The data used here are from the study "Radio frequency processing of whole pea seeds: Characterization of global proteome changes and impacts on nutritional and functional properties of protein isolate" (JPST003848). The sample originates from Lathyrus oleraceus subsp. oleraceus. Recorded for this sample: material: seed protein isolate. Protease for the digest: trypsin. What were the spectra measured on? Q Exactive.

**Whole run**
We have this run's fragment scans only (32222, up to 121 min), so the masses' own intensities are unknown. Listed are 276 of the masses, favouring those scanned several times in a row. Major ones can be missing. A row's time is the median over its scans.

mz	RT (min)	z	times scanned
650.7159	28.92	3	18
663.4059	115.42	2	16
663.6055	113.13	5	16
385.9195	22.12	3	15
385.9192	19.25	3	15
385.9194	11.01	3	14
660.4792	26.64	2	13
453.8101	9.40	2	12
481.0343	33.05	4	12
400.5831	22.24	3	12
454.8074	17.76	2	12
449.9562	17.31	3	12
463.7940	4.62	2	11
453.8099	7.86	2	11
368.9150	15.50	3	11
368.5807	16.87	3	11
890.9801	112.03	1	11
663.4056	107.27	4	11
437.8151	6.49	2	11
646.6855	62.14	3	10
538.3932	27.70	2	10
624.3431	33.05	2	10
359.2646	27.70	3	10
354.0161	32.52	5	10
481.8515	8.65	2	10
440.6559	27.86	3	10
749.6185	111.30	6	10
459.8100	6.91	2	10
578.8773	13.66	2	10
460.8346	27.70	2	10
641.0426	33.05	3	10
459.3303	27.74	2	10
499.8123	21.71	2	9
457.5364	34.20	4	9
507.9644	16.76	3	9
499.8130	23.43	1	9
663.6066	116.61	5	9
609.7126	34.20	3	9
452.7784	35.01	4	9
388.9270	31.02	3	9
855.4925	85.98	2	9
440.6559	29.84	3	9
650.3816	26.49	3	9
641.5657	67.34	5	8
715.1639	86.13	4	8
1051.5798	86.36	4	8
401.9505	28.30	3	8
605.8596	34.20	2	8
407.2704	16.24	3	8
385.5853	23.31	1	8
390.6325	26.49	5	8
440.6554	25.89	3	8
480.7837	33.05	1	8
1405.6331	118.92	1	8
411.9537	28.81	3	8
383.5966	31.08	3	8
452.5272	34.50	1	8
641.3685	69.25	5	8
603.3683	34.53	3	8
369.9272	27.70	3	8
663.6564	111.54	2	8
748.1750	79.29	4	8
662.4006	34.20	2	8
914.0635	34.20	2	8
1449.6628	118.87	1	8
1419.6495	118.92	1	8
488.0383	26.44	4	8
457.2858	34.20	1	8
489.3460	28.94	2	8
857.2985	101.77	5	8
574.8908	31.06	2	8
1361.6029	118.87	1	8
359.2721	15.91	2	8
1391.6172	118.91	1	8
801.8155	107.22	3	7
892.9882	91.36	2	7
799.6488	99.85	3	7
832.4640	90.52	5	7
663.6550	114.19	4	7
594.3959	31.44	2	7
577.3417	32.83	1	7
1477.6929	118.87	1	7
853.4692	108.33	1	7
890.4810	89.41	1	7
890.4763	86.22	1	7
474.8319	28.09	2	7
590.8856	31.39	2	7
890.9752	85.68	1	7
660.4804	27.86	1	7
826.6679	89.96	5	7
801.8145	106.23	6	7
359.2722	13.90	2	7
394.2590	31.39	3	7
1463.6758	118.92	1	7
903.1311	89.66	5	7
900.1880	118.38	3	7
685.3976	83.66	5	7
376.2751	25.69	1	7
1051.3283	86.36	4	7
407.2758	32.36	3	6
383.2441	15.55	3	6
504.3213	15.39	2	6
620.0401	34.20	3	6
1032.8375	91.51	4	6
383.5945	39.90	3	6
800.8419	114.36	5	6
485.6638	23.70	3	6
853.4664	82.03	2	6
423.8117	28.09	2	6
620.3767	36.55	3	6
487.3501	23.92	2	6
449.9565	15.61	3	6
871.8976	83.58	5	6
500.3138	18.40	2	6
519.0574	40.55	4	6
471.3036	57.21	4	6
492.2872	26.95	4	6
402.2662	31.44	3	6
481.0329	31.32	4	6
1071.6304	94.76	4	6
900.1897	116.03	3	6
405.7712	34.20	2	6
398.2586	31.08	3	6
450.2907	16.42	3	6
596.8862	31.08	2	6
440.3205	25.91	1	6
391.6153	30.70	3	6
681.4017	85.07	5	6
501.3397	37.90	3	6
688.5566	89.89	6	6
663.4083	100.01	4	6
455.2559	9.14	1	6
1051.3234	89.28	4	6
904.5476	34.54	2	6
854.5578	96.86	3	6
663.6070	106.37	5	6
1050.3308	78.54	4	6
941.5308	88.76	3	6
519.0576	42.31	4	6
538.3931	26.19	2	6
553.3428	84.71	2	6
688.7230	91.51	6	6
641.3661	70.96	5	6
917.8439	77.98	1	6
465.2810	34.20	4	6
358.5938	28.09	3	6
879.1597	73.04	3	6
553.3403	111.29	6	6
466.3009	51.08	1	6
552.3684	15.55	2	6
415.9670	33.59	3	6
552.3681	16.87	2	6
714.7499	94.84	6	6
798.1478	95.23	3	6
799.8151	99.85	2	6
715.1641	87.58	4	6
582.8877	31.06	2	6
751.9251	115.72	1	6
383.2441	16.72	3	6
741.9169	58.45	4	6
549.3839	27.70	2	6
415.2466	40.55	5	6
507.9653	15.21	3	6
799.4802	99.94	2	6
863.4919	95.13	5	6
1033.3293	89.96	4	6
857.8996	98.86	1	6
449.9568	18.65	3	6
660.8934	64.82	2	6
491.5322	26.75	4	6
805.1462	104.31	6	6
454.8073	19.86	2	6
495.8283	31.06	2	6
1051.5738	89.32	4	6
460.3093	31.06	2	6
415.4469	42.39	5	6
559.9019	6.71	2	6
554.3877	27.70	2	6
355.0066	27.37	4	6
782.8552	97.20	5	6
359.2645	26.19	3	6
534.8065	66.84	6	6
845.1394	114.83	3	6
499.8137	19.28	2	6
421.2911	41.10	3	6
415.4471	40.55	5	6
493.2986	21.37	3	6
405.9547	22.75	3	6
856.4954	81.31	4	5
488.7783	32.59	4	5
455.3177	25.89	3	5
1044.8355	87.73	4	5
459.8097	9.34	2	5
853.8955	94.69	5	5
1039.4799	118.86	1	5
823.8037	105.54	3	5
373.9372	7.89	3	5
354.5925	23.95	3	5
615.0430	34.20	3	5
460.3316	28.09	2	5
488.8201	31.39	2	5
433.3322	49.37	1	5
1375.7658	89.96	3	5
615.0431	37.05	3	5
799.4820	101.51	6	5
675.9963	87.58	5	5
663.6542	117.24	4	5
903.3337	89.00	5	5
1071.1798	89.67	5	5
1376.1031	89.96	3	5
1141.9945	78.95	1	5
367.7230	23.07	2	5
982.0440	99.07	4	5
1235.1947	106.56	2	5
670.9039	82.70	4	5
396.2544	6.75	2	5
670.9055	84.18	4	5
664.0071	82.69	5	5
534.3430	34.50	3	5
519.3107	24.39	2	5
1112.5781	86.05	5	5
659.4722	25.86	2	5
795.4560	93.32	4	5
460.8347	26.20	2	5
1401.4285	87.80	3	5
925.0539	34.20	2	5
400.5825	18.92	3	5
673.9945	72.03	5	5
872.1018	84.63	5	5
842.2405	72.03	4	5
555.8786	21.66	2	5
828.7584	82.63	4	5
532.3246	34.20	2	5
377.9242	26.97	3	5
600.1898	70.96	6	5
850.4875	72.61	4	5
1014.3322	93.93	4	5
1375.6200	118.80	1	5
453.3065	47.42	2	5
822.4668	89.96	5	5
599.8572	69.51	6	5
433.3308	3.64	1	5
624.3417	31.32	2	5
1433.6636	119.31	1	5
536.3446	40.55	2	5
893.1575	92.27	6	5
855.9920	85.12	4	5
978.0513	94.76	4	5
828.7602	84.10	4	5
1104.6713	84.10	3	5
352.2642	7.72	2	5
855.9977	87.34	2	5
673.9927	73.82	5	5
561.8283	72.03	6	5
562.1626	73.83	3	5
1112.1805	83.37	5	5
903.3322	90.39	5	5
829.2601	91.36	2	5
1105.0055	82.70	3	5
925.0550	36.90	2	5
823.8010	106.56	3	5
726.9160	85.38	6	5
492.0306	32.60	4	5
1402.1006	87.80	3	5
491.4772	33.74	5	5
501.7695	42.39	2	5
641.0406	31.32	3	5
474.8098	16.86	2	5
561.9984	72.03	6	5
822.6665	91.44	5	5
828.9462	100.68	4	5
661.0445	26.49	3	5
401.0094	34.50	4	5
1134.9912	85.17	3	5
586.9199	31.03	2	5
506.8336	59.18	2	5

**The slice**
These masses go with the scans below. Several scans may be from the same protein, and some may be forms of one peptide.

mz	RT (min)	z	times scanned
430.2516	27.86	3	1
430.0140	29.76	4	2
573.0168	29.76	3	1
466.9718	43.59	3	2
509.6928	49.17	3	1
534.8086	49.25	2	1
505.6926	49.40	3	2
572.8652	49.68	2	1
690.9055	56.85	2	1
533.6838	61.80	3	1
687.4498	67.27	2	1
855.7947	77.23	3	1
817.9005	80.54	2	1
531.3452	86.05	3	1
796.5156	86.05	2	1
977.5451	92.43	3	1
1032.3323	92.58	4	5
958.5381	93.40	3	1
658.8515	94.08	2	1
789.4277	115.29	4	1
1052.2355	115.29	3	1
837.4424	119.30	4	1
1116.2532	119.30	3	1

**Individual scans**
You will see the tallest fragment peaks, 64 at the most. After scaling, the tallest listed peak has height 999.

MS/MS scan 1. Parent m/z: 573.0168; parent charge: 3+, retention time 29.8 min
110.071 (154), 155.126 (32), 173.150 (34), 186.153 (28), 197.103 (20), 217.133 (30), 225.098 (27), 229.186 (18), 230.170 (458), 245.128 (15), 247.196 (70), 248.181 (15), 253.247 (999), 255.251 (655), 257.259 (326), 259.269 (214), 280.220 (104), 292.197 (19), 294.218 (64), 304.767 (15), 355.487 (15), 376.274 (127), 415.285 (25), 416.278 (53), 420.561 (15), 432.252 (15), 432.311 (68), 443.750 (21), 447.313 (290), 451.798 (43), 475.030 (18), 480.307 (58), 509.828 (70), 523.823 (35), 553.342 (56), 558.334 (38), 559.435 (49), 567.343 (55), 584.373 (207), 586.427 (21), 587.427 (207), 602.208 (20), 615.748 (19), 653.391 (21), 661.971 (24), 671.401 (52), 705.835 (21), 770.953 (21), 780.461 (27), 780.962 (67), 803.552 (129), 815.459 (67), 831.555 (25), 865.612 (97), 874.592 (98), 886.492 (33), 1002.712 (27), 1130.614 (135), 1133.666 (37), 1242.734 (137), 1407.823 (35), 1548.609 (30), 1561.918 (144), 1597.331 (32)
Possible identities:
  (+229.16)-K(+229.16)PFAGSSHAK(+229.16)	0.99
Protein: Ribosomal 40S subunit protein S23B (KIW84_031700, A0A9D5B0Y2)
Peak identities: 110.07 -> imm H, 230.17 -> whole tag, 294.22 -> b1^2+, 376.27 -> y1, 416.28 -> b3^2+, 443.75 -> y7^2+, 447.31 -> y2, 451.80 -> b4^2+, 480.31 -> b5^2+, 523.82 -> b6^2+, 558.33 -> b7-H2O^2+, 559.44 -> a1, 567.34 -> b7^2+, 584.37 -> y3, 587.43 -> b1, 653.39 -> y4-H2O, 671.40 -> y4, 803.55 -> a3, 815.46 -> y6, 831.56 -> b3, 886.49 -> y7, 1130.61 -> y9, 1133.67 -> b7

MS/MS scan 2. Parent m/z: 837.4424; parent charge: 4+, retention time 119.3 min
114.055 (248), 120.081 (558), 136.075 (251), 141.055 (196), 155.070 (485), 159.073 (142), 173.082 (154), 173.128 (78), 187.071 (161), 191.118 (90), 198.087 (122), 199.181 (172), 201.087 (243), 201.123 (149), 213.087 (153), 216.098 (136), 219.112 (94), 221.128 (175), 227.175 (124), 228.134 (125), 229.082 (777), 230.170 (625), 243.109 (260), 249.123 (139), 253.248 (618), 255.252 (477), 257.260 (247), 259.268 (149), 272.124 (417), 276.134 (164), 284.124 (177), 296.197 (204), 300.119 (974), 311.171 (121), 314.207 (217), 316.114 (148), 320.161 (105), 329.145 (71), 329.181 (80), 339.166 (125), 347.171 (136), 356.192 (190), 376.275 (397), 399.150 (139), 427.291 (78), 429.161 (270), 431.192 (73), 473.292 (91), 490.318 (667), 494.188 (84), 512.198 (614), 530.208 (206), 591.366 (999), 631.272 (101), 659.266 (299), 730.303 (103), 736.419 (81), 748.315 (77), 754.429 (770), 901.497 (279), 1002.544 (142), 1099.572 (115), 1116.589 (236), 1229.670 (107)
Possible identities:
  (+42.01)-ADAETFAFQAEINQLLSLIINTFYTNK(+229.16)	0.99
Protein: Heat shock protein 83 (KIW84_033455, A0A9D4Y1D3)
Peak identities: 114.06 -> b1, 120.08 -> imm F, 136.08 -> imm Y, 173.13 -> int. LS-CO, 187.07 -> int. DA, 191.12 -> int. FA-CO, 198.09 -> int. NT-H2O, 199.18 -> int. LL-CO, 201.09 -> a2, 201.12 -> int. LS, 216.10 -> int. NT, 219.11 -> int. FA, 221.13 -> int. TF-CO, 227.18 -> int. LL, 228.13 -> int. IN, 229.08 -> b2, 230.17 -> whole tag, 243.11 -> int. NQ, 249.12 -> int. TF, 272.12 -> a3, 276.13 -> int. FQ, 296.20 -> int. LLS-H2O, 300.12 -> b3, 311.17 -> int. INT-H2O, 314.21 -> int. LLS, 316.11 -> int. DAE, 320.16 -> int. TFA, 329.15 -> int. QAE, 329.18 -> int. INT, 347.17 -> int. AFQ, 356.19 -> int. INQ, 376.28 -> y1, 427.29 -> int. LLSL, 429.16 -> b4, 473.29 -> y2-NH3, 490.32 -> y2, 512.20 -> b5-H2O, 530.21 -> b5, 591.37 -> y3, 659.27 -> b6-H2O, 730.30 -> b7-H2O, 736.42 -> y4-H2O, 748.32 -> b7, 754.43 -> y4, 901.50 -> y5, 1002.54 -> y6, 1116.59 -> y7, 1229.67 -> y8

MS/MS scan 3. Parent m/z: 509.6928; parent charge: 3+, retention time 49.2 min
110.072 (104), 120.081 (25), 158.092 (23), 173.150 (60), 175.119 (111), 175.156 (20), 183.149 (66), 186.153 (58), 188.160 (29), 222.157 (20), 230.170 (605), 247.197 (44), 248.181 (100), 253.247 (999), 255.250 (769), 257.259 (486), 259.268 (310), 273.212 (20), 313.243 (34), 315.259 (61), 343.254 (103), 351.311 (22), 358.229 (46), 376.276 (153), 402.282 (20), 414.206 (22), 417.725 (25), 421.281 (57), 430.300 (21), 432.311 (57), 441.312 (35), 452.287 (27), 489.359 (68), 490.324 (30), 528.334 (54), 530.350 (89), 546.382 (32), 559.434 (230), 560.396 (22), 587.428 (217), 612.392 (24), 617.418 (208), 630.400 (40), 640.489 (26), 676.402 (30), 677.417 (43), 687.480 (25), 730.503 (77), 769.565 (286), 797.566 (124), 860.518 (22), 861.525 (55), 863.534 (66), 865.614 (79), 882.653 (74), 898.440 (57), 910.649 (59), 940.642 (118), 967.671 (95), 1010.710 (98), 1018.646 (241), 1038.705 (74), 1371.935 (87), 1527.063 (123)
Possible identities:
  (+229.16)-K(+229.16)PIIGAIK(+229.16)	0.99
Protein: Uncharacterized protein (KIW84_040849, A0A9D5AQC9)
Peak identities: 230.17 -> whole tag, 376.28 -> y1, 452.29 -> int. PIIGA, 489.36 -> y2, 559.43 -> a1, 560.40 -> y3, 587.43 -> b1, 617.42 -> y4, 730.50 -> y5, 769.57 -> a3, 797.57 -> b3, 882.65 -> a4, 910.65 -> b4, 940.64 -> y7, 967.67 -> b5, 1010.71 -> a6, 1038.71 -> b6, 1527.06 -> p

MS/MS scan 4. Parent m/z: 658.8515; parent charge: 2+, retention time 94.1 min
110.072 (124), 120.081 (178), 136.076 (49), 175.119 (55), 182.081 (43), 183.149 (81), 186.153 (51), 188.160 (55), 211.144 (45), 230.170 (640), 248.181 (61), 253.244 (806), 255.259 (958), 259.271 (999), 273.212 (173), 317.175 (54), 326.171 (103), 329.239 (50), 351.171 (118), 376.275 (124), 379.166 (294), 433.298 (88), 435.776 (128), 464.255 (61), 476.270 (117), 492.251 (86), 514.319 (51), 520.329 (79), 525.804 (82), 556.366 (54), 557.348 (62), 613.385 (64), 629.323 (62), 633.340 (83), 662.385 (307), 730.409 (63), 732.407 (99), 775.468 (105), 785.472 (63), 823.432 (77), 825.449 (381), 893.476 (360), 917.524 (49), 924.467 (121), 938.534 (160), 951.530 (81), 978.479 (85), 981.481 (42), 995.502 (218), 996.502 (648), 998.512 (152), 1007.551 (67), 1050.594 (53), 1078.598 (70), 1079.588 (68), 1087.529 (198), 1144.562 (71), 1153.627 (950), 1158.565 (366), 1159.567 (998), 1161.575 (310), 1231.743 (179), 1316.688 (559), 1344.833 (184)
Possible identities: unassigned

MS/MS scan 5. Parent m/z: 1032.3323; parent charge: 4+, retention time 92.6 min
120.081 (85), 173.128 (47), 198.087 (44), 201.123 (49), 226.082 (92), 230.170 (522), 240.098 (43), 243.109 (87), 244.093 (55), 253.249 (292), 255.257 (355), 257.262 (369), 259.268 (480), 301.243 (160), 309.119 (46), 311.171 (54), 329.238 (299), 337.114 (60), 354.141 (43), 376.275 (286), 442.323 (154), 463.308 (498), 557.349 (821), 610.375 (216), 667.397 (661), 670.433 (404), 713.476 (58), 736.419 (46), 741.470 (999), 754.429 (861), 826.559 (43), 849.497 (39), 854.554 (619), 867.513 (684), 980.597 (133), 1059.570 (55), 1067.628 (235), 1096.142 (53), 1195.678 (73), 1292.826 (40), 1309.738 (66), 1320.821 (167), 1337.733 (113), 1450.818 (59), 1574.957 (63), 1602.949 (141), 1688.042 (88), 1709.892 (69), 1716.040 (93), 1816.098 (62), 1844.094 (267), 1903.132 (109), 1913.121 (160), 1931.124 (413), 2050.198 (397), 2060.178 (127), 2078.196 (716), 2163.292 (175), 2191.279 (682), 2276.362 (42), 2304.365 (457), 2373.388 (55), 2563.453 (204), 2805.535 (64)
Possible identities: no peptide assigned

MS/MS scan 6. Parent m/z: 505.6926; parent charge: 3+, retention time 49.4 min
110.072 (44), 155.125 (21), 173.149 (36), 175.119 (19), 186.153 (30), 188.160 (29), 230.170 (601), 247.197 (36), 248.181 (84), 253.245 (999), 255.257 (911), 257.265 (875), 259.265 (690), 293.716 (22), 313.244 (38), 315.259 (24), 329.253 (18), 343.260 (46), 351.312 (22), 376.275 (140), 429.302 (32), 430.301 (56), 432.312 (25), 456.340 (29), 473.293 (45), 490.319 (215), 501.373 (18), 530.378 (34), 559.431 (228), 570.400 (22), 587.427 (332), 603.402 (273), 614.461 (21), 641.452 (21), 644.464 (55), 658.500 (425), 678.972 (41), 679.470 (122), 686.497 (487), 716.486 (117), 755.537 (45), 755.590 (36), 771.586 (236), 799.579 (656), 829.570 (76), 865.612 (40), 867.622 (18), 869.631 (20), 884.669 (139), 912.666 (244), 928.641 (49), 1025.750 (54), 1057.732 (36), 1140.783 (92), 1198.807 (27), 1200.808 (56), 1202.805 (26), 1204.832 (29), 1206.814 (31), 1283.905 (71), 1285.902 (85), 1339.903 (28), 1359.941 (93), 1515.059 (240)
Possible identities:
  (+229.16)-K(+229.16)VILNLK(+229.16)	0.15
  (+229.16)-K(+229.16)VINLLK(+229.16)	0.10
  (+229.16)-K(+229.16)VLNIIK(+229.16)	0.10
  (+229.16)-K(+229.16)VLNLLK(+229.16)	0.10
Peak identities (first sequence): 230.17 -> whole tag, 376.28 -> y1, 559.43 -> a1, 570.40 -> b6^2+, 587.43 -> b1, 603.40 -> y3, 658.50 -> a2, 686.50 -> b2, 716.49 -> y4, 771.59 -> a3, 799.58 -> b3, 829.57 -> y5, 884.67 -> a4, 912.67 -> b4, 928.64 -> y6, 1515.06 -> p

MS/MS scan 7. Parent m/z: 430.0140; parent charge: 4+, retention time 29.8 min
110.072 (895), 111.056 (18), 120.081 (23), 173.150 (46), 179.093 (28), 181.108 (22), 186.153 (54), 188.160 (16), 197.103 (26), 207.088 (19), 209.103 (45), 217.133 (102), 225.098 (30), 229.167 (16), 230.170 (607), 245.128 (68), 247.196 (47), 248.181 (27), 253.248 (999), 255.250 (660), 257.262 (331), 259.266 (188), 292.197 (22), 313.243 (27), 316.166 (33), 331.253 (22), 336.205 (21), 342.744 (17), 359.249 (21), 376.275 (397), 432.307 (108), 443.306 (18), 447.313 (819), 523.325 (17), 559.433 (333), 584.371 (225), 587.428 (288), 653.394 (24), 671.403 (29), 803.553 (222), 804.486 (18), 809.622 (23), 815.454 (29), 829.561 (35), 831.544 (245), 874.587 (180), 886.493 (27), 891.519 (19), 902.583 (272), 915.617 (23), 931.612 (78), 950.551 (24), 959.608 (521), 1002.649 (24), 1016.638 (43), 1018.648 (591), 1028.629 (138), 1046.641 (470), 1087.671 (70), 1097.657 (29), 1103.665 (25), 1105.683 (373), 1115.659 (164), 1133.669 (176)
The same neutral mass as scan 1, at another charge and at about the same time. Recurring here: that scan's b3, b7, y1, y2, y3, y4, y6 and y7.
Possible identities:
  (+229.16)-K(+229.16)PFAGSSHAK(+229.16)	0.99
Protein: Ribosomal 40S subunit protein S23B (KIW84_031700, A0A9D5B0Y2)
Peak identities: 110.07 -> imm H, 120.08 -> imm F, 181.11 -> int. HA-CO, 197.10 -> int. SH-CO, 207.09 -> int. SH-H2O, 209.10 -> int. HA, 217.13 -> int. PF-CO, 225.10 -> int. SH, 230.17 -> whole tag, 245.13 -> int. PF, 316.17 -> int. PFA, 336.21 -> y4^2+, 342.74 -> b2^2+, 359.25 -> y1-NH3, 376.28 -> y1, 447.31 -> y2, 559.43 -> a1, 584.37 -> y3, 587.43 -> b1, 653.39 -> y4-H2O, 671.40 -> y4, 803.55 -> a3, 815.45 -> y6, 831.54 -> b3, 874.59 -> a4, 886.49 -> y7, 902.58 -> b4, 931.61 -> a5, 959.61 -> b5, 1018.65 -> a6, 1028.63 -> b6-H2O, 1046.64 -> b6, 1115.66 -> b7-H2O, 1133.67 -> b7

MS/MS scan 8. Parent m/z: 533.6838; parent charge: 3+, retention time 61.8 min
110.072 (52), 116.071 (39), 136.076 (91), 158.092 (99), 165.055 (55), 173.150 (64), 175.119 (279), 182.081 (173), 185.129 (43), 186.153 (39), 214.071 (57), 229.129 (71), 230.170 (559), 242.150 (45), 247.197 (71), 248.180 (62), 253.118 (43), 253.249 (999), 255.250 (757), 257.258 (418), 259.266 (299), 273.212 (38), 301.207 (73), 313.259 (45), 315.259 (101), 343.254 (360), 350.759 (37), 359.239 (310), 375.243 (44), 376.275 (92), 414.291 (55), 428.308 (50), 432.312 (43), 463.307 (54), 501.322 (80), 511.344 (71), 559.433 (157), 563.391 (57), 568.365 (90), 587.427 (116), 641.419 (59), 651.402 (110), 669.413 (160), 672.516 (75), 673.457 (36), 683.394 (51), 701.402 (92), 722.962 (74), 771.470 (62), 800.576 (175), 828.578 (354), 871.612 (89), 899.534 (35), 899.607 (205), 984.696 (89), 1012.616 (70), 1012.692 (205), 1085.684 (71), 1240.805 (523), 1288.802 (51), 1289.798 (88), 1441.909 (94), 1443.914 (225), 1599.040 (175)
Possible identities:
  (+229.16)-K(+229.16)LQALLDIAR	0.99
Protein: NADPH-dependent aldo-keto reductase (KIW84_076560, A0A9D4W070)
Peak identities: 158.09 -> y1-NH3, 175.12 -> y1, 229.13 -> y2-NH3, 230.17 -> whole tag, 350.76 -> b2^2+, 359.24 -> y3, 559.43 -> a1, 563.39 -> b6^2+, 587.43 -> b1, 672.52 -> a2, 771.47 -> y7, 800.58 -> a3, 828.58 -> b3, 871.61 -> a4, 899.53 -> y8, 899.61 -> b4, 984.70 -> a5, 1012.62 -> y9, 1012.69 -> b5, 1240.81 -> b7, 1599.04 -> p

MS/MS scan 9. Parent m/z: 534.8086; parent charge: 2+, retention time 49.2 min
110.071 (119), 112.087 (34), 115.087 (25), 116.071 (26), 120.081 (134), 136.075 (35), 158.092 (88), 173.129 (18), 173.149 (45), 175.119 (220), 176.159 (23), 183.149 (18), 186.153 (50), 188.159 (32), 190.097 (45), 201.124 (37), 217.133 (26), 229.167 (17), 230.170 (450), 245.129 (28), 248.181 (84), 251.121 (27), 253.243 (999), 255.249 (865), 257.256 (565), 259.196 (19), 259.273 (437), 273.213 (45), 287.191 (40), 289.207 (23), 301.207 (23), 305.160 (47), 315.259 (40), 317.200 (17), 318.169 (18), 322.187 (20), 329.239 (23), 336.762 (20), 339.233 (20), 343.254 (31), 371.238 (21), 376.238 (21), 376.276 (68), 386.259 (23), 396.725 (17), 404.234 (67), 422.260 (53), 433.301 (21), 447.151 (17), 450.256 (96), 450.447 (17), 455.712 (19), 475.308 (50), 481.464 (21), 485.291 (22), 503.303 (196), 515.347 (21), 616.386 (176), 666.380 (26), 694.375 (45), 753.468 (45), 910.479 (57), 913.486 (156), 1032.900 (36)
Possible identities:
  (+229.16)-SSVLMFR	0.80
Protein: Outer envelope pore protein 37, chloroplastic (OEP37, Q4LDF9), if the peptide is right
Peak identities: 112.09 -> imm R-NH3, 120.08 -> imm F, 158.09 -> y1-NH3, 175.12 -> y1, 230.17 -> whole tag, 289.21 -> a1, 305.16 -> y2-NH3, 317.20 -> b1, 322.19 -> y2, 376.24 -> a2, 404.23 -> b2, 475.31 -> a3, 485.29 -> b3-H2O, 503.30 -> b3, 616.39 -> b4

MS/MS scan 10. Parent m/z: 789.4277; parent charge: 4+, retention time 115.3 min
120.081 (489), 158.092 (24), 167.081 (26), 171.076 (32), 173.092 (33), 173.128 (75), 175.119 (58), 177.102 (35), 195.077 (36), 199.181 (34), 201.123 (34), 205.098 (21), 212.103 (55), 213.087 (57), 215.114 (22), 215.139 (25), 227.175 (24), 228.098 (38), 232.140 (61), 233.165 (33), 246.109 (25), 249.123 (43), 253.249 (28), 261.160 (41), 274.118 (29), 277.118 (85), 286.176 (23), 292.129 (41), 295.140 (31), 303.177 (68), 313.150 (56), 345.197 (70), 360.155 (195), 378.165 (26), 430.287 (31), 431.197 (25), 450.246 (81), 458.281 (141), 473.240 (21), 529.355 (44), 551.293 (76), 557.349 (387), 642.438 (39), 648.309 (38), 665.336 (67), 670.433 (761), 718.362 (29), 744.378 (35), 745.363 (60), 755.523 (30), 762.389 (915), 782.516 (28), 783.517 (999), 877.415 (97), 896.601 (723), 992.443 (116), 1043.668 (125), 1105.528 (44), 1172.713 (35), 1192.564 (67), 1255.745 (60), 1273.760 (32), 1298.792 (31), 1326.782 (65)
Possible identities:
  (+229.16)-DLVLLLFETALLTSGFSLDDPNTFAGR	0.99
Protein: Heat shock protein 83 (KIW84_033455, A0A9D4Y1D3)
Peak identities: 120.08 -> imm F, 158.09 -> y1-NH3, 173.09 -> int. TA, 173.13 -> int. SL-CO, 175.12 -> y1, 177.10 -> int. GF-CO, 199.18 -> int. LL-CO, 201.12 -> int. SL, 205.10 -> int. GF, 212.10 -> int. PN, 213.09 -> int. DP, 215.11 -> y2-NH3, 215.14 -> int. LT, 227.18 -> int. LL, 228.10 -> int. TSG-H2O, 232.14 -> y2, 233.17 -> int. LF-CO, 246.11 -> int. TSG, 249.12 -> int. TF, 261.16 -> int. LF, 274.12 -> int. SGF-H2O, 277.12 -> int. FE, 286.18 -> int. TAL, 292.13 -> int. SGF, 295.14 -> int. PNT-H2O, 303.18 -> y3, 313.15 -> int. PNT, 345.20 -> b1, 360.16 -> int. FET-H2O, 378.17 -> int. FET, 430.29 -> a2, 450.25 -> y4, 458.28 -> b2, 529.36 -> a3, 551.29 -> y5, 557.35 -> b3, 642.44 -> a4, 648.31 -> y6-NH3, 665.34 -> y6, 670.43 -> b4, 744.38 -> y7-H2O, 745.36 -> y7-NH3, 755.52 -> a5, 762.39 -> y7, 783.52 -> b5, 877.42 -> y8, 896.60 -> b6, 992.44 -> y9, 1043.67 -> b7, 1105.53 -> y10, 1172.71 -> b8, 1192.56 -> y11, 1255.75 -> b9-H2O, 1273.76 -> b9, 1326.78 -> b10-H2O

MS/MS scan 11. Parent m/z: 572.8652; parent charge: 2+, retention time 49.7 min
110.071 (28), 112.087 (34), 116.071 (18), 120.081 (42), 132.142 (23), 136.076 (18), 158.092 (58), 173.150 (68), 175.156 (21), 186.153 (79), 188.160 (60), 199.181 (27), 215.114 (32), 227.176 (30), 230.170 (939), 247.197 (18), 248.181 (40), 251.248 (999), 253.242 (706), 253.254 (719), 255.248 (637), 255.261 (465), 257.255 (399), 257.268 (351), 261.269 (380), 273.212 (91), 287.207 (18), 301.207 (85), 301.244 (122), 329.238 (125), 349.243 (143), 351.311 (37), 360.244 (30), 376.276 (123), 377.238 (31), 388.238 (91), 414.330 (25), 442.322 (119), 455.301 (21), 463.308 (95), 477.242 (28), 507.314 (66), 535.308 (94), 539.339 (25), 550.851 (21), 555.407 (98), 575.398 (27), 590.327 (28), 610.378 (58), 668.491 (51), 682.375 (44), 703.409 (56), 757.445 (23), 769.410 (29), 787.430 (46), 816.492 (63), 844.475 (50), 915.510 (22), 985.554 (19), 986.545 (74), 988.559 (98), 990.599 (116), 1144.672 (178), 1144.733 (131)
Possible identities:
  (+229.16)-VIILTGSGR	0.90
Protein: Uncharacterized protein (KIW84_040849, A0A9D5AQC9)
Peak identities: 112.09 -> imm R-NH3, 158.09 -> y1-NH3, 215.11 -> y2-NH3, 230.17 -> whole tag, 301.24 -> a1, 329.24 -> b1, 414.33 -> a2, 442.32 -> b2, 477.24 -> y5, 555.41 -> b3, 590.33 -> y6, 668.49 -> b4, 703.41 -> y7, 816.49 -> y8

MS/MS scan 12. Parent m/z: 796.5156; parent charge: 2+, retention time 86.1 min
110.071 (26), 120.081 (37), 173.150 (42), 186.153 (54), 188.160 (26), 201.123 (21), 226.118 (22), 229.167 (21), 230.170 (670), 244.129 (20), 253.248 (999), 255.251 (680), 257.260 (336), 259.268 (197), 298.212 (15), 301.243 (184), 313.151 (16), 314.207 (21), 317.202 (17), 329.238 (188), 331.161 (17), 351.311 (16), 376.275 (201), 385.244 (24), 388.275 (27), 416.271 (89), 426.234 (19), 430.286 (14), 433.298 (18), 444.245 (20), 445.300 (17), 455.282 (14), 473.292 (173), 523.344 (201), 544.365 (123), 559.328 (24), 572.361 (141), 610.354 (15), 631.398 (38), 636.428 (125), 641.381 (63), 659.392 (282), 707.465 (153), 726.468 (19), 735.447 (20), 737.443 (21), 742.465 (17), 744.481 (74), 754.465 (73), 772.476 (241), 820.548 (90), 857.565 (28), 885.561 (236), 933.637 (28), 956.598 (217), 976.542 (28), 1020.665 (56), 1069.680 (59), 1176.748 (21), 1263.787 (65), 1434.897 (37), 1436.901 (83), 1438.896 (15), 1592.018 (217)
Possible identities:
  (+229.16)-VSGVSLLALFK(+229.16)	0.99
Protein: Ribosomal 40S subunit protein S23B (KIW84_031700, A0A9D5B0Y2)
Peak identities: 120.08 -> imm F, 201.12 -> int. SL, 226.12 -> int. SGV-H2O, 230.17 -> whole tag, 244.13 -> int. SGV, 298.21 -> int. LLA, 301.24 -> a1, 314.21 -> int. SLL, 329.24 -> b1, 331.16 -> int. SGVS, 376.28 -> y1, 385.24 -> int. SLLA, 388.28 -> a2, 416.27 -> b2, 445.30 -> a3, 455.28 -> b3-H2O, 473.29 -> b3, 523.34 -> y2, 544.37 -> a4, 572.36 -> b4, 631.40 -> a5, 636.43 -> y3, 641.38 -> b5-H2O, 659.39 -> b5, 707.47 -> y4, 744.48 -> a6, 754.47 -> b6-H2O, 772.48 -> b6, 820.55 -> y5, 857.57 -> a7, 885.56 -> b7, 933.64 -> y6, 956.60 -> b8, 1020.67 -> y7, 1069.68 -> b9, 1176.75 -> y9, 1263.79 -> y10, 1592.02 -> p

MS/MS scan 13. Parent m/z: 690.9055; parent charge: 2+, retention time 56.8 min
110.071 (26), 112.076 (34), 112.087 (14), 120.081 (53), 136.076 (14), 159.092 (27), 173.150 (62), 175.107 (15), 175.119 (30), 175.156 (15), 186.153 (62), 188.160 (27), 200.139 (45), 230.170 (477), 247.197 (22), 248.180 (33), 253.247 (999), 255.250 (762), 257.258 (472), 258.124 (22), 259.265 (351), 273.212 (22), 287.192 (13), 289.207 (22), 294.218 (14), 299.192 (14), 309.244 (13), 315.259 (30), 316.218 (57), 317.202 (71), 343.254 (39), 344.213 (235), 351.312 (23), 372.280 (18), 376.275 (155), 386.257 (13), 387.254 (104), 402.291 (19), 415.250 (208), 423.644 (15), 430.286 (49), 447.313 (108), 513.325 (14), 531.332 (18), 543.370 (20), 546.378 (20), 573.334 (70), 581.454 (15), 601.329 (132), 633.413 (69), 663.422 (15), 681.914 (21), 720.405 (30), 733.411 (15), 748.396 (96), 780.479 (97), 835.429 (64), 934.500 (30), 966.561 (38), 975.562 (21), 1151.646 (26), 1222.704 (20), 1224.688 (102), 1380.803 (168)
Possible identities:
  (+229.16)-NAWFSVAK(+229.16)	0.99
Protein: Protein disulfide-isomerase 5-2 (KIW84_065079, A0A9D4WEF3)
Peak identities: 120.08 -> imm F, 159.09 -> imm W, 230.17 -> whole tag, 316.22 -> a1, 344.21 -> b1, 376.28 -> y1, 387.25 -> a2, 415.25 -> b2, 430.29 -> y2-NH3, 447.31 -> y2, 546.38 -> y3, 573.33 -> a3, 601.33 -> b3, 633.41 -> y4, 720.41 -> a4, 748.40 -> b4, 780.48 -> y5, 835.43 -> b5, 934.50 -> b6, 966.56 -> y6, 1380.80 -> p

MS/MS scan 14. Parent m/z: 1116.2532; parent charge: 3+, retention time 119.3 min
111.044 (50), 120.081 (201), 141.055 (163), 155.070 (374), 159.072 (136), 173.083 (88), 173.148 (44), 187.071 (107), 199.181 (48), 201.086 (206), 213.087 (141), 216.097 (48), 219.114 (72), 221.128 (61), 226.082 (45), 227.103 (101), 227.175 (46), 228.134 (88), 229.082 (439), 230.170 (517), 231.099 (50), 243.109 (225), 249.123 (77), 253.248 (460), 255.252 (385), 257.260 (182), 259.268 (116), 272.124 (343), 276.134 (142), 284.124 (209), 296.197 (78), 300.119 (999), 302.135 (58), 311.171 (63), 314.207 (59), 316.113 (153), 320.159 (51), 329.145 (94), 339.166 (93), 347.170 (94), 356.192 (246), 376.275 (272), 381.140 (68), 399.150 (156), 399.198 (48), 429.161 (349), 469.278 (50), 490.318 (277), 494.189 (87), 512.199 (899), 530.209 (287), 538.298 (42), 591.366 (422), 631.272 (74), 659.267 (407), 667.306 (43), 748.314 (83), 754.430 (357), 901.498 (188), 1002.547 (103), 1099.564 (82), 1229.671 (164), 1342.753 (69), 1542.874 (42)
Same neutral mass as scan 2, in a different charge state and at about the same time. Recurring here: that scan's b7, y1, y2, y3, y4, y5, y6 and y8.
Possible identities:
  (+42.01)-ADAETFAFQAEINQLLSLIINTFYTNK(+229.16)	0.99
Protein: Heat shock protein 83 (KIW84_033455, A0A9D4Y1D3)
Peak identities: 120.08 -> imm F, 187.07 -> int. DA, 199.18 -> int. LL-CO, 201.09 -> a2, 213.09 -> int. ET-H2O, 216.10 -> int. NT, 219.11 -> int. FA, 221.13 -> int. TF-CO, 227.18 -> int. LL, 228.13 -> int. IN, 229.08 -> b2, 230.17 -> whole tag, 231.10 -> int. ET, 243.11 -> int. NQ, 249.12 -> int. TF, 272.12 -> a3, 276.13 -> int. FQ, 284.12 -> int. AET-H2O, 296.20 -> int. LLS-H2O, 300.12 -> b3, 302.14 -> int. AET, 314.21 -> int. LLS, 316.11 -> int. DAE, 320.16 -> int. TFA, 329.15 -> int. QAE, 347.17 -> int. AFQ, 356.19 -> int. INQ, 376.28 -> y1, 429.16 -> b4, 469.28 -> int. INQL, 490.32 -> y2, 512.20 -> b5-H2O, 530.21 -> b5, 591.37 -> y3, 659.27 -> b6-H2O, 748.31 -> b7, 754.43 -> y4, 901.50 -> y5, 1002.55 -> y6, 1099.56 -> y7-NH3, 1229.67 -> y8, 1342.75 -> y9, 1542.87 -> y11

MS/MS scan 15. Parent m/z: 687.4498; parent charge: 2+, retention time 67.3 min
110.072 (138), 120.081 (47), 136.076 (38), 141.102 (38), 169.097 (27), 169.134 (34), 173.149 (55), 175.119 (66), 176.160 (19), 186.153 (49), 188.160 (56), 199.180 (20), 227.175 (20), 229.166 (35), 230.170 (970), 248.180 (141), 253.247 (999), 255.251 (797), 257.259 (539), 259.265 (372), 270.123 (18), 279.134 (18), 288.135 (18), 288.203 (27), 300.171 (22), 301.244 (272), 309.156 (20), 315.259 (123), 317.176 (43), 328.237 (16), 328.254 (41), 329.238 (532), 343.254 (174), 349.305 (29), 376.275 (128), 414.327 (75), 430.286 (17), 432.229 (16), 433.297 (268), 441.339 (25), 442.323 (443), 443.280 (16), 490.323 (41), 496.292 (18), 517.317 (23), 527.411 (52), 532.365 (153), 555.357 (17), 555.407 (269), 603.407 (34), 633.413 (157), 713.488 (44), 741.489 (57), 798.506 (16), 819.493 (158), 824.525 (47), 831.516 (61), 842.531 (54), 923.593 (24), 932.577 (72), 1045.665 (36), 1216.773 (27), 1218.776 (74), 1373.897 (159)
Possible identities:
  (+229.16)-VIIWTVGK(+229.16)	0.99
Protein: a variant or close relative of Protein transport protein S13 B (KIW84_020346, A0A9D5B7R5)
Peak identities: 230.17 -> whole tag, 301.24 -> a1, 329.24 -> b1, 376.28 -> y1, 414.33 -> a2, 433.30 -> y2, 442.32 -> b2, 527.41 -> a3, 532.37 -> y3, 555.41 -> b3, 633.41 -> y4, 713.49 -> a4, 741.49 -> b4, 819.49 -> y5, 824.53 -> b5-H2O, 842.53 -> b5, 923.59 -> b6-H2O, 932.58 -> y6, 1045.67 -> y7, 1373.90 -> p

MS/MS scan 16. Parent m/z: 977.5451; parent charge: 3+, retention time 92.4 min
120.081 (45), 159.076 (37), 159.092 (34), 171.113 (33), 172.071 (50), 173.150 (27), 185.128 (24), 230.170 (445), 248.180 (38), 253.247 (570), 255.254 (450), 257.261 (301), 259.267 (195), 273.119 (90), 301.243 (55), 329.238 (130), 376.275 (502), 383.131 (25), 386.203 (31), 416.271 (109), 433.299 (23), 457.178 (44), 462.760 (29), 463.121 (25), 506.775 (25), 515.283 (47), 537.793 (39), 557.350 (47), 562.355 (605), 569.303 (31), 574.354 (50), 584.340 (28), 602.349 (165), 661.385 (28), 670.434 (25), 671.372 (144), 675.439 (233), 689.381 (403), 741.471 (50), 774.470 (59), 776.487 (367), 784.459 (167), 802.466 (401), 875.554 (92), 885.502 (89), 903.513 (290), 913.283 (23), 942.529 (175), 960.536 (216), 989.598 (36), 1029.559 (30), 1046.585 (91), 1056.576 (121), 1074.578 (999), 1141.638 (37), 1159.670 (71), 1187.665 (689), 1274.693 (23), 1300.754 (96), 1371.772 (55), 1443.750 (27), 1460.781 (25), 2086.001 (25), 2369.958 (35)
Possible identities:
  (+229.16)-VSWSLTGNILAVADGNNNVTLWK(+229.16)	0.99
Protein: a variant or close relative of Protein transport protein S13 B (KIW84_020346, A0A9D5B7R5)
Peak identities: 159.08 -> int. TG, 159.09 -> imm W, 171.11 -> int. AV, 172.07 -> int. GN, 185.13 -> int. LA, 230.17 -> whole tag, 273.12 -> int. TGN, 301.24 -> a1, 329.24 -> b1, 376.28 -> y1, 386.20 -> int. LTGN, 416.27 -> b2, 562.36 -> y2, 574.35 -> a3, 584.34 -> b3-H2O, 602.35 -> b3, 661.39 -> a4, 671.37 -> b4-H2O, 675.44 -> y3, 689.38 -> b4, 774.47 -> a5, 776.49 -> y4, 784.46 -> b5-H2O, 802.47 -> b5, 875.55 -> y5, 885.50 -> b6-H2O, 903.51 -> b6, 942.53 -> b7-H2O, 960.54 -> b7, 989.60 -> y6, 1046.59 -> a8, 1056.58 -> b8-H2O, 1074.58 -> b8, 1159.67 -> a9, 1187.67 -> b9, 1300.75 -> b10, 1371.77 -> b11, 1443.75 -> y11-NH3, 1460.78 -> y11

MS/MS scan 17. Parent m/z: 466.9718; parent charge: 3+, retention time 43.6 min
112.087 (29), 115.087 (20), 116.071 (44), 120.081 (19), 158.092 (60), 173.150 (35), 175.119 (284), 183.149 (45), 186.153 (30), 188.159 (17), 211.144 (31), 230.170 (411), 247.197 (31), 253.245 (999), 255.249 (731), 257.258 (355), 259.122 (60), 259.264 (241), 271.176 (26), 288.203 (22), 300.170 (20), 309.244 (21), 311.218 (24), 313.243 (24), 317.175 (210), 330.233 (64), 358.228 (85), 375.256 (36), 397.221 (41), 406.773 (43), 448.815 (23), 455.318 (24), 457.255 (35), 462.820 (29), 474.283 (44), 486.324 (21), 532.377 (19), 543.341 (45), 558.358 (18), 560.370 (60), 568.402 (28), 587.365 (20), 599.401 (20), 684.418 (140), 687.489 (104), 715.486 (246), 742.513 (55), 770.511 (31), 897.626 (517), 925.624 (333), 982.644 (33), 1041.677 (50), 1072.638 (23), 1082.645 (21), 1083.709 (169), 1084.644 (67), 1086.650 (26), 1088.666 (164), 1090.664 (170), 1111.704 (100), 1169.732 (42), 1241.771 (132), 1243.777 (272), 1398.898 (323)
Possible identities:
  (+229.16)-QK(+229.16)PIWLR	0.99
Protein: Heat shock protein 83 (KIW84_033455, A0A9D4Y1D3)
Peak identities: 112.09 -> imm R-NH3, 158.09 -> y1-NH3, 175.12 -> y1, 230.17 -> whole tag, 271.18 -> y2-NH3, 288.20 -> y2, 330.23 -> a1, 358.23 -> b1, 397.22 -> int. PIW, 406.77 -> b3^2+, 457.26 -> y3-NH3, 474.28 -> y3, 568.40 -> int. K(+229.16)PI, 587.37 -> y4, 684.42 -> y5, 687.49 -> a2, 715.49 -> b2, 897.63 -> a4, 925.62 -> b4, 1041.68 -> y6, 1083.71 -> a5, 1111.70 -> b5, 1398.90 -> p

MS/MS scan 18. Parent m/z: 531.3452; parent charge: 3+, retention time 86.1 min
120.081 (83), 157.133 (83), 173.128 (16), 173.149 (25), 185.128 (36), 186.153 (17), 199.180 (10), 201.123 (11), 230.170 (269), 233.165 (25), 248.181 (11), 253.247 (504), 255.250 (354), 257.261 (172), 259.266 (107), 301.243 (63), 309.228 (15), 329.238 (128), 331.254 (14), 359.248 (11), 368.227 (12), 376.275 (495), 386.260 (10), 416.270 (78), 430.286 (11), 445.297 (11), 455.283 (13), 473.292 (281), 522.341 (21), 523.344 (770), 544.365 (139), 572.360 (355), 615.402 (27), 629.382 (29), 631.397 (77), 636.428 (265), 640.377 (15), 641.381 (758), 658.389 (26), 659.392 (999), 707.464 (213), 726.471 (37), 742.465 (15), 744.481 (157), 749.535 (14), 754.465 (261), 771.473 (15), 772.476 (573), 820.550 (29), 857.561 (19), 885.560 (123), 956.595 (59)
The same neutral mass as scan 12, in a different charge state and at about the same time. The peaks in common include scan 12's b6, b7, b8, y1, y2, y3, y4 and y5.
Possible identities:
  (+229.16)-VSGVSLLALFK(+229.16)	0.99
Protein: Ribosomal 40S subunit protein S23B (KIW84_031700, A0A9D5B0Y2)
Peak identities: 120.08 -> imm F, 157.13 -> int. LA-CO, 173.13 -> int. SL-CO, 185.13 -> int. LA, 201.12 -> int. SL, 230.17 -> whole tag, 301.24 -> a1, 329.24 -> b1, 359.25 -> y1-NH3, 376.28 -> y1, 416.27 -> b2, 445.30 -> a3, 455.28 -> b3-H2O, 473.29 -> b3, 523.34 -> y2, 544.37 -> a4, 572.36 -> b4, 631.40 -> a5, 636.43 -> y3, 641.38 -> b5-H2O, 659.39 -> b5, 707.46 -> y4, 744.48 -> a6, 754.47 -> b6-H2O, 772.48 -> b6, 820.55 -> y5, 857.56 -> a7, 885.56 -> b7, 956.60 -> b8

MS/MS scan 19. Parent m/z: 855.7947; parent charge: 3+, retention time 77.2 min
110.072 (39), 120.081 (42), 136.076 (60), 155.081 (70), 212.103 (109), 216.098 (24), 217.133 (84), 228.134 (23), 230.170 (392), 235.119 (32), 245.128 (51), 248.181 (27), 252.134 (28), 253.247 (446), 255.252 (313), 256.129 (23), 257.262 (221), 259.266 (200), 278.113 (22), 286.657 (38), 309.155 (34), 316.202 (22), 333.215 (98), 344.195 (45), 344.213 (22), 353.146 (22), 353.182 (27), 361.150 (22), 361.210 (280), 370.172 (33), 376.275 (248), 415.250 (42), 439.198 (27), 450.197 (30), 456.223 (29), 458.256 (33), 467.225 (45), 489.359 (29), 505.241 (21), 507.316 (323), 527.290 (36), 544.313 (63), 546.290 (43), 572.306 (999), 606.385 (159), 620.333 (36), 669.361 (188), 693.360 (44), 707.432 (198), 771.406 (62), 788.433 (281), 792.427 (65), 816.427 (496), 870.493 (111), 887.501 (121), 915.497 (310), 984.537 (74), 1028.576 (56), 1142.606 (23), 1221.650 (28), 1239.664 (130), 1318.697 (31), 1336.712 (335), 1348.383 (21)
Possible identities:
  (+229.16)-MPNPFVIGSGPPGTNYTVMK(+229.16)	0.99
Protein: dihydropyrimidine dehydrogenase (NADP(+)) (KIW84_010769, A0A9D4YPW3)
Peak identities: 120.08 -> imm F, 136.08 -> imm Y, 155.08 -> int. GP, 212.10 -> int. PN, 216.10 -> int. TN, 217.13 -> int. PF-CO, 230.17 -> whole tag, 245.13 -> int. PF, 252.13 -> int. GPP, 256.13 -> int. PGT, 278.11 -> int. NY, 309.16 -> int. PNP, 333.22 -> a1, 344.20 -> int. PFV, 353.18 -> int. PPGT, 361.21 -> b1, 370.17 -> int. PGTN, 376.28 -> y1, 456.22 -> int. PNPF, 467.23 -> int. PPGTN, 507.32 -> y2, 544.31 -> a3, 572.31 -> b3, 606.39 -> y3, 620.33 -> y9^2+, 669.36 -> b4, 707.43 -> y4, 788.43 -> a5, 816.43 -> b5, 870.49 -> y5, 887.50 -> a6, 915.50 -> b6, 984.54 -> y6, 1028.58 -> b7, 1142.61 -> y8, 1221.65 -> y9-H2O, 1239.66 -> y9, 1318.70 -> y10-H2O, 1336.71 -> y10

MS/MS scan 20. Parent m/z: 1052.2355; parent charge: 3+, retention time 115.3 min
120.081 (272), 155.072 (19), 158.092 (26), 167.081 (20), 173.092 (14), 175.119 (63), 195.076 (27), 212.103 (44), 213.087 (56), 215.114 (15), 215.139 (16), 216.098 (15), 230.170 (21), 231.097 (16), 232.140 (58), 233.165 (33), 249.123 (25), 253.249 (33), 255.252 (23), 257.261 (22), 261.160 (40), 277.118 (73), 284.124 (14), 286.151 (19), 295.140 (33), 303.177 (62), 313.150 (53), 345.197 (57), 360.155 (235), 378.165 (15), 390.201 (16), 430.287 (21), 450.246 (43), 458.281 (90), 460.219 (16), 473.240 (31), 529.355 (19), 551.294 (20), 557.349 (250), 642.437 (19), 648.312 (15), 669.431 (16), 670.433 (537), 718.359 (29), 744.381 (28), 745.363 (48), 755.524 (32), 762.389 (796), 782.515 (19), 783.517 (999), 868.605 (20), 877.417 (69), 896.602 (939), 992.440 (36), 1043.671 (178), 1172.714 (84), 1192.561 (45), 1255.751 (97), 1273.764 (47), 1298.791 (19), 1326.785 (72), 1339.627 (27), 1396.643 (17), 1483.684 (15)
The same neutral mass as scan 10, in a different charge state and at about the same time. Shared peaks include that scan's y2, y3, y4, y5, y7, y8, y9 and y11.
Possible identities:
  (+229.16)-DLVLLLFETALLTSGFSLDDPNTFAGR	0.99
Protein: Heat shock protein 83 (KIW84_033455, A0A9D4Y1D3)
Peak identities: 120.08 -> imm F, 158.09 -> y1-NH3, 173.09 -> int. TA, 175.12 -> y1, 212.10 -> int. PN, 213.09 -> int. DP, 215.11 -> y2-NH3, 215.14 -> int. LT, 216.10 -> int. NT, 230.17 -> whole tag, 231.10 -> int. ET, 232.14 -> y2, 233.17 -> int. LF-CO, 249.12 -> int. TF, 261.16 -> int. LF, 277.12 -> int. FE, 286.15 -> y3-NH3, 295.14 -> int. PNT-H2O, 303.18 -> y3, 313.15 -> int. PNT, 345.20 -> b1, 360.16 -> int. FET-H2O, 378.17 -> int. FET, 390.20 -> int. LFE, 430.29 -> a2, 450.25 -> y4, 458.28 -> b2, 460.22 -> int. PNTF, 529.36 -> a3, 551.29 -> y5, 557.35 -> b3, 642.44 -> a4, 648.31 -> y6-NH3, 670.43 -> b4, 744.38 -> y7-H2O, 745.36 -> y7-NH3, 755.52 -> a5, 762.39 -> y7, 783.52 -> b5, 868.61 -> a6, 877.42 -> y8, 896.60 -> b6, 992.44 -> y9, 1043.67 -> b7, 1172.71 -> b8, 1192.56 -> y11, 1255.75 -> b9-H2O, 1273.76 -> b9, 1326.79 -> b10-H2O, 1339.63 -> y12, 1396.64 -> y13, 1483.68 -> y14

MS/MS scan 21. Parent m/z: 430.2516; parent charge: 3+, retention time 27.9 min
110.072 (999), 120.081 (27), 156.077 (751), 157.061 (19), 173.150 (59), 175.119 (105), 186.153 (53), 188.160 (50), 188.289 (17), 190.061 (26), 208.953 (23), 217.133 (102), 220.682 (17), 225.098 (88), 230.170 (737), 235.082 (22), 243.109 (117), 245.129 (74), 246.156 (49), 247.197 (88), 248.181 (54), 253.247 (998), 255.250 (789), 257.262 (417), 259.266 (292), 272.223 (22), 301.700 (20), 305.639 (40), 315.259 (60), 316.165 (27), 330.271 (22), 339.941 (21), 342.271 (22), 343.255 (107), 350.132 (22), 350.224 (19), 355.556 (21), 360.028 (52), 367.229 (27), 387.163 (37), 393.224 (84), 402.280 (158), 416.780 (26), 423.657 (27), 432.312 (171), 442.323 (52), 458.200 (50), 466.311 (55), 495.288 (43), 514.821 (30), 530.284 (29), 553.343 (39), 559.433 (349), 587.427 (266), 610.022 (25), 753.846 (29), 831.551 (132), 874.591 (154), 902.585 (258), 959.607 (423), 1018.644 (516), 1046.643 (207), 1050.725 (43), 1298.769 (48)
Against scan 7, the neutral mass is about 428.29 Da lighter. Recurring here: scan 7's b1, b3, b4, b5 and b6. Moved by the same mass: that scan's y3 to 156.08 (y1 here), y4 to 243.11 (y2 here), y6 to 387.16 (y4 here), y7 to 458.20 (y5 here).
Possible identities:
  (+229.16)-K(+229.16)PFAGSSH	0.98
Protein: Ribosomal 40S subunit protein S23B (KIW84_031700, A0A9D5B0Y2)
Peak identities: 110.07 -> imm H, 120.08 -> imm F, 156.08 -> y1, 225.10 -> y2-H2O, 230.17 -> whole tag, 243.11 -> y2, 316.17 -> int. PFA, 387.16 -> y4, 458.20 -> y5, 514.82 -> b6-H2O^2+, 559.43 -> a1, 587.43 -> b1, 831.55 -> b3, 874.59 -> a4, 902.59 -> b4, 959.61 -> b5, 1018.64 -> a6, 1046.64 -> b6

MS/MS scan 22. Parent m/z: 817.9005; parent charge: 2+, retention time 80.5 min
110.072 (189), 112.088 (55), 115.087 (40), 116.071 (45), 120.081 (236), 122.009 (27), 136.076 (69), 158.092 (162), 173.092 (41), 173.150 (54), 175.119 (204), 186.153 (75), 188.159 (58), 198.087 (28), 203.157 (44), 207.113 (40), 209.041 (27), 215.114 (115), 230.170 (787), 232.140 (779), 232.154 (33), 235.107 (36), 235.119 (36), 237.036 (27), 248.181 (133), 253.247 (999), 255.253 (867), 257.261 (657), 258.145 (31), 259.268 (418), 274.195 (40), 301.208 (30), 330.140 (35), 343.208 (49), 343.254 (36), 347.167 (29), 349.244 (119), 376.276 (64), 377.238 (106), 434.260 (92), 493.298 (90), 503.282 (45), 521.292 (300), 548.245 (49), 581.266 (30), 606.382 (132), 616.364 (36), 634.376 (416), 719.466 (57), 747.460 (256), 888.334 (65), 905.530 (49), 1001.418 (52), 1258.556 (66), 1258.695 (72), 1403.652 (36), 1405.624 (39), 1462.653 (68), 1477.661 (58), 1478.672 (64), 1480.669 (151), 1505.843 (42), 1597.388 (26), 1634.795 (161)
Possible identities:
  [+229.1629]-FGSLLASC[+45.9877]SFDGR	0.90
Protein: Protein transport protein S13 B (KIW84_020346, A0A9D5B7R5)
Peak identities: 112.09 -> imm R-NH3, 120.08 -> imm F, 158.09 -> y1-NH3, 175.12 -> y1, 215.11 -> y2-NH3, 230.17 -> whole tag, 232.14 -> y2, 258.15 -> int. GSL, 330.14 -> y3-NH3, 347.17 -> y3, 349.24 -> a1, 377.24 -> b1, 434.26 -> b2, 493.30 -> a3, 503.28 -> b3-H2O, 521.29 -> b3, 581.27 -> y5, 606.38 -> a4, 616.36 -> b4-H2O, 634.38 -> b4, 719.47 -> a5, 747.46 -> b5, 888.33 -> y8, 905.53 -> b7, 1001.42 -> y9, 1258.56 -> y12, 1403.65 -> b11, 1634.80 -> p

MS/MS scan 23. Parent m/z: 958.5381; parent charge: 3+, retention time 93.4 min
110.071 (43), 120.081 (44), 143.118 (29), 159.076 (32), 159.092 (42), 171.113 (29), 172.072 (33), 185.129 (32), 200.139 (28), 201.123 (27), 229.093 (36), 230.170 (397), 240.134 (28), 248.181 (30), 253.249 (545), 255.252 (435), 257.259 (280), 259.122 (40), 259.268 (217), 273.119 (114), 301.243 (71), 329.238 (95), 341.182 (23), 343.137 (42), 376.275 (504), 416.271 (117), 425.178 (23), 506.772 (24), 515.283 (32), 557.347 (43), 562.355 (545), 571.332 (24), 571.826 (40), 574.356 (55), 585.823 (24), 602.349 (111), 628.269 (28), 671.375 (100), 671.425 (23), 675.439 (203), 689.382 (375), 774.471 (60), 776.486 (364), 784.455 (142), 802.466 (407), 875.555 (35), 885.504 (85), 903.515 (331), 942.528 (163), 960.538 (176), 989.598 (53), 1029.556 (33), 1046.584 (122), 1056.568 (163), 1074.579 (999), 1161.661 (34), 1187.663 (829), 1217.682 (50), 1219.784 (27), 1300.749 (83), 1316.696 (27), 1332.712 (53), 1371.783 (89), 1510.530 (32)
Possible identities:
  (+229.16)-VSWSLTGNILAVADGGNNVTLWK(+229.16)	0.99
Protein: Protein transport protein S13 B (KIW84_020346, A0A9D5B7R5)
Peak identities: 143.12 -> int. AV-CO, 159.08 -> int. TG, 159.09 -> imm W, 171.11 -> int. AV, 172.07 -> int. GN, 185.13 -> int. LA, 201.12 -> int. SL, 229.09 -> int. NN, 230.17 -> whole tag, 273.12 -> int. TGN, 301.24 -> a1, 329.24 -> b1, 343.14 -> int. GGNN, 376.28 -> y1, 416.27 -> b2, 562.36 -> y2, 571.83 -> y8-H2O^2+, 574.36 -> a3, 602.35 -> b3, 671.38 -> b4-H2O, 675.44 -> y3, 689.38 -> b4, 774.47 -> a5, 776.49 -> y4, 784.46 -> b5-H2O, 802.47 -> b5, 875.56 -> y5, 885.50 -> b6-H2O, 903.52 -> b6, 942.53 -> b7-H2O, 960.54 -> b7, 989.60 -> y6, 1046.58 -> a8, 1056.57 -> b8-H2O, 1074.58 -> b8, 1187.66 -> b9, 1217.68 -> y9, 1300.75 -> b10, 1332.71 -> y10, 1371.78 -> b11

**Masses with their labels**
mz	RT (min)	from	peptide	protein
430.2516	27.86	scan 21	(+229.16)-K(+229.16)PFAGSSH	Ribosomal 40S subunit protein S23B (A0A9D5B0Y2)
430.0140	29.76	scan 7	(+229.16)-K(+229.16)PFAGSSHAK(+229.16)	Ribosomal 40S subunit protein S23B (A0A9D5B0Y2)
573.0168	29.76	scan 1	(+229.16)-K(+229.16)PFAGSSHAK(+229.16)	Ribosomal 40S subunit protein S23B (A0A9D5B0Y2)
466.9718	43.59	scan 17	(+229.16)-QK(+229.16)PIWLR	Heat shock protein 83 (A0A9D4Y1D3)
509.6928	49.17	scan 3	(+229.16)-K(+229.16)PIIGAIK(+229.16)	Uncharacterized protein (A0A9D5AQC9)
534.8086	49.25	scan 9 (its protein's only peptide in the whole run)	(+229.16)-SSVLMFR (uncertain)	OEP37, if the peptide is right (rests on one peptide)
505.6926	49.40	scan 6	(+229.16)-K(+229.16)VILNLK(+229.16) (only a guess)	-
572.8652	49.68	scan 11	(+229.16)-VIILTGSGR	Uncharacterized protein (A0A9D5AQC9)
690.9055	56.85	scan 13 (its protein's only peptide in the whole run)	(+229.16)-NAWFSVAK(+229.16)	Protein disulfide-isomerase 5-2 (A0A9D4WEF3) (rests on one peptide)
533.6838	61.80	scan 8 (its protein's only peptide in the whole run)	(+229.16)-K(+229.16)LQALLDIAR	NADPH-dependent aldo-keto reductase (A0A9D4W070) (rests on one peptide)
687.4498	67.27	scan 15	(+229.16)-VIIWTVGK(+229.16)	a variant or close relative of Protein transport protein S13 B (A0A9D5B7R5)
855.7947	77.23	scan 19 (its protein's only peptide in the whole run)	(+229.16)-MPNPFVIGSGPPGTNYTVMK(+229.16)	dihydropyrimidine dehydrogenase (NADP(+)) (A0A9D4YPW3) (rests on one peptide)
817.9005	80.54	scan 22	[+229.1629]-FGSLLASC[+45.9877]SFDGR	Protein transport protein S13 B (A0A9D5B7R5)
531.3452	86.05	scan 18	(+229.16)-VSGVSLLALFK(+229.16)	Ribosomal 40S subunit protein S23B (A0A9D5B0Y2)
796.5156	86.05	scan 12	(+229.16)-VSGVSLLALFK(+229.16)	Ribosomal 40S subunit protein S23B (A0A9D5B0Y2)
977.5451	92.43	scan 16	(+229.16)-VSWSLTGNILAVADGNNNVTLWK(+229.16)	a variant or close relative of Protein transport protein S13 B (A0A9D5B7R5)
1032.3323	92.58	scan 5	unknown	-
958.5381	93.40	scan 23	(+229.16)-VSWSLTGNILAVADGGNNVTLWK(+229.16)	Protein transport protein S13 B (A0A9D5B7R5)
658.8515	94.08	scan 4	unknown	-
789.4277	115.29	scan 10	(+229.16)-DLVLLLFETALLTSGFSLDDPNTFAGR	Heat shock protein 83 (A0A9D4Y1D3)
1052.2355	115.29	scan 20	(+229.16)-DLVLLLFETALLTSGFSLDDPNTFAGR	Heat shock protein 83 (A0A9D4Y1D3)
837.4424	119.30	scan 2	(+42.01)-ADAETFAFQAEINQLLSLIINTFYTNK(+229.16)	Heat shock protein 83 (A0A9D4Y1D3)
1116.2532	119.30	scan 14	(+42.01)-ADAETFAFQAEINQLLSLIINTFYTNK(+229.16)	Heat shock protein 83 (A0A9D4Y1D3)

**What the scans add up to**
- Scans 1, 7, 12, 18 and 21: 3 peptides of Ribosomal 40S subunit protein S23B (KIW84_031700, A0A9D5B0Y2). These scans cover residues 38-47 and 124-134 of its 142 residues.
- Scans 2, 10, 14, 17 and 20: 3 peptides of Heat shock protein 83 (KIW84_033455, A0A9D4Y1D3). These scans cover residues 2-28, 263-269 and 632-658 of its 698 residues.
- Scans 3 and 11: 2 peptides of Uncharacterized protein (KIW84_040849, A0A9D5AQC9). These scans cover residues 57-65 and 100-107 of its 265 residues.
- Scans 15, 16, 22 and 23: 4 peptides of Protein transport protein S13 B (KIW84_020346, A0A9D5B7R5) or of its close relatives.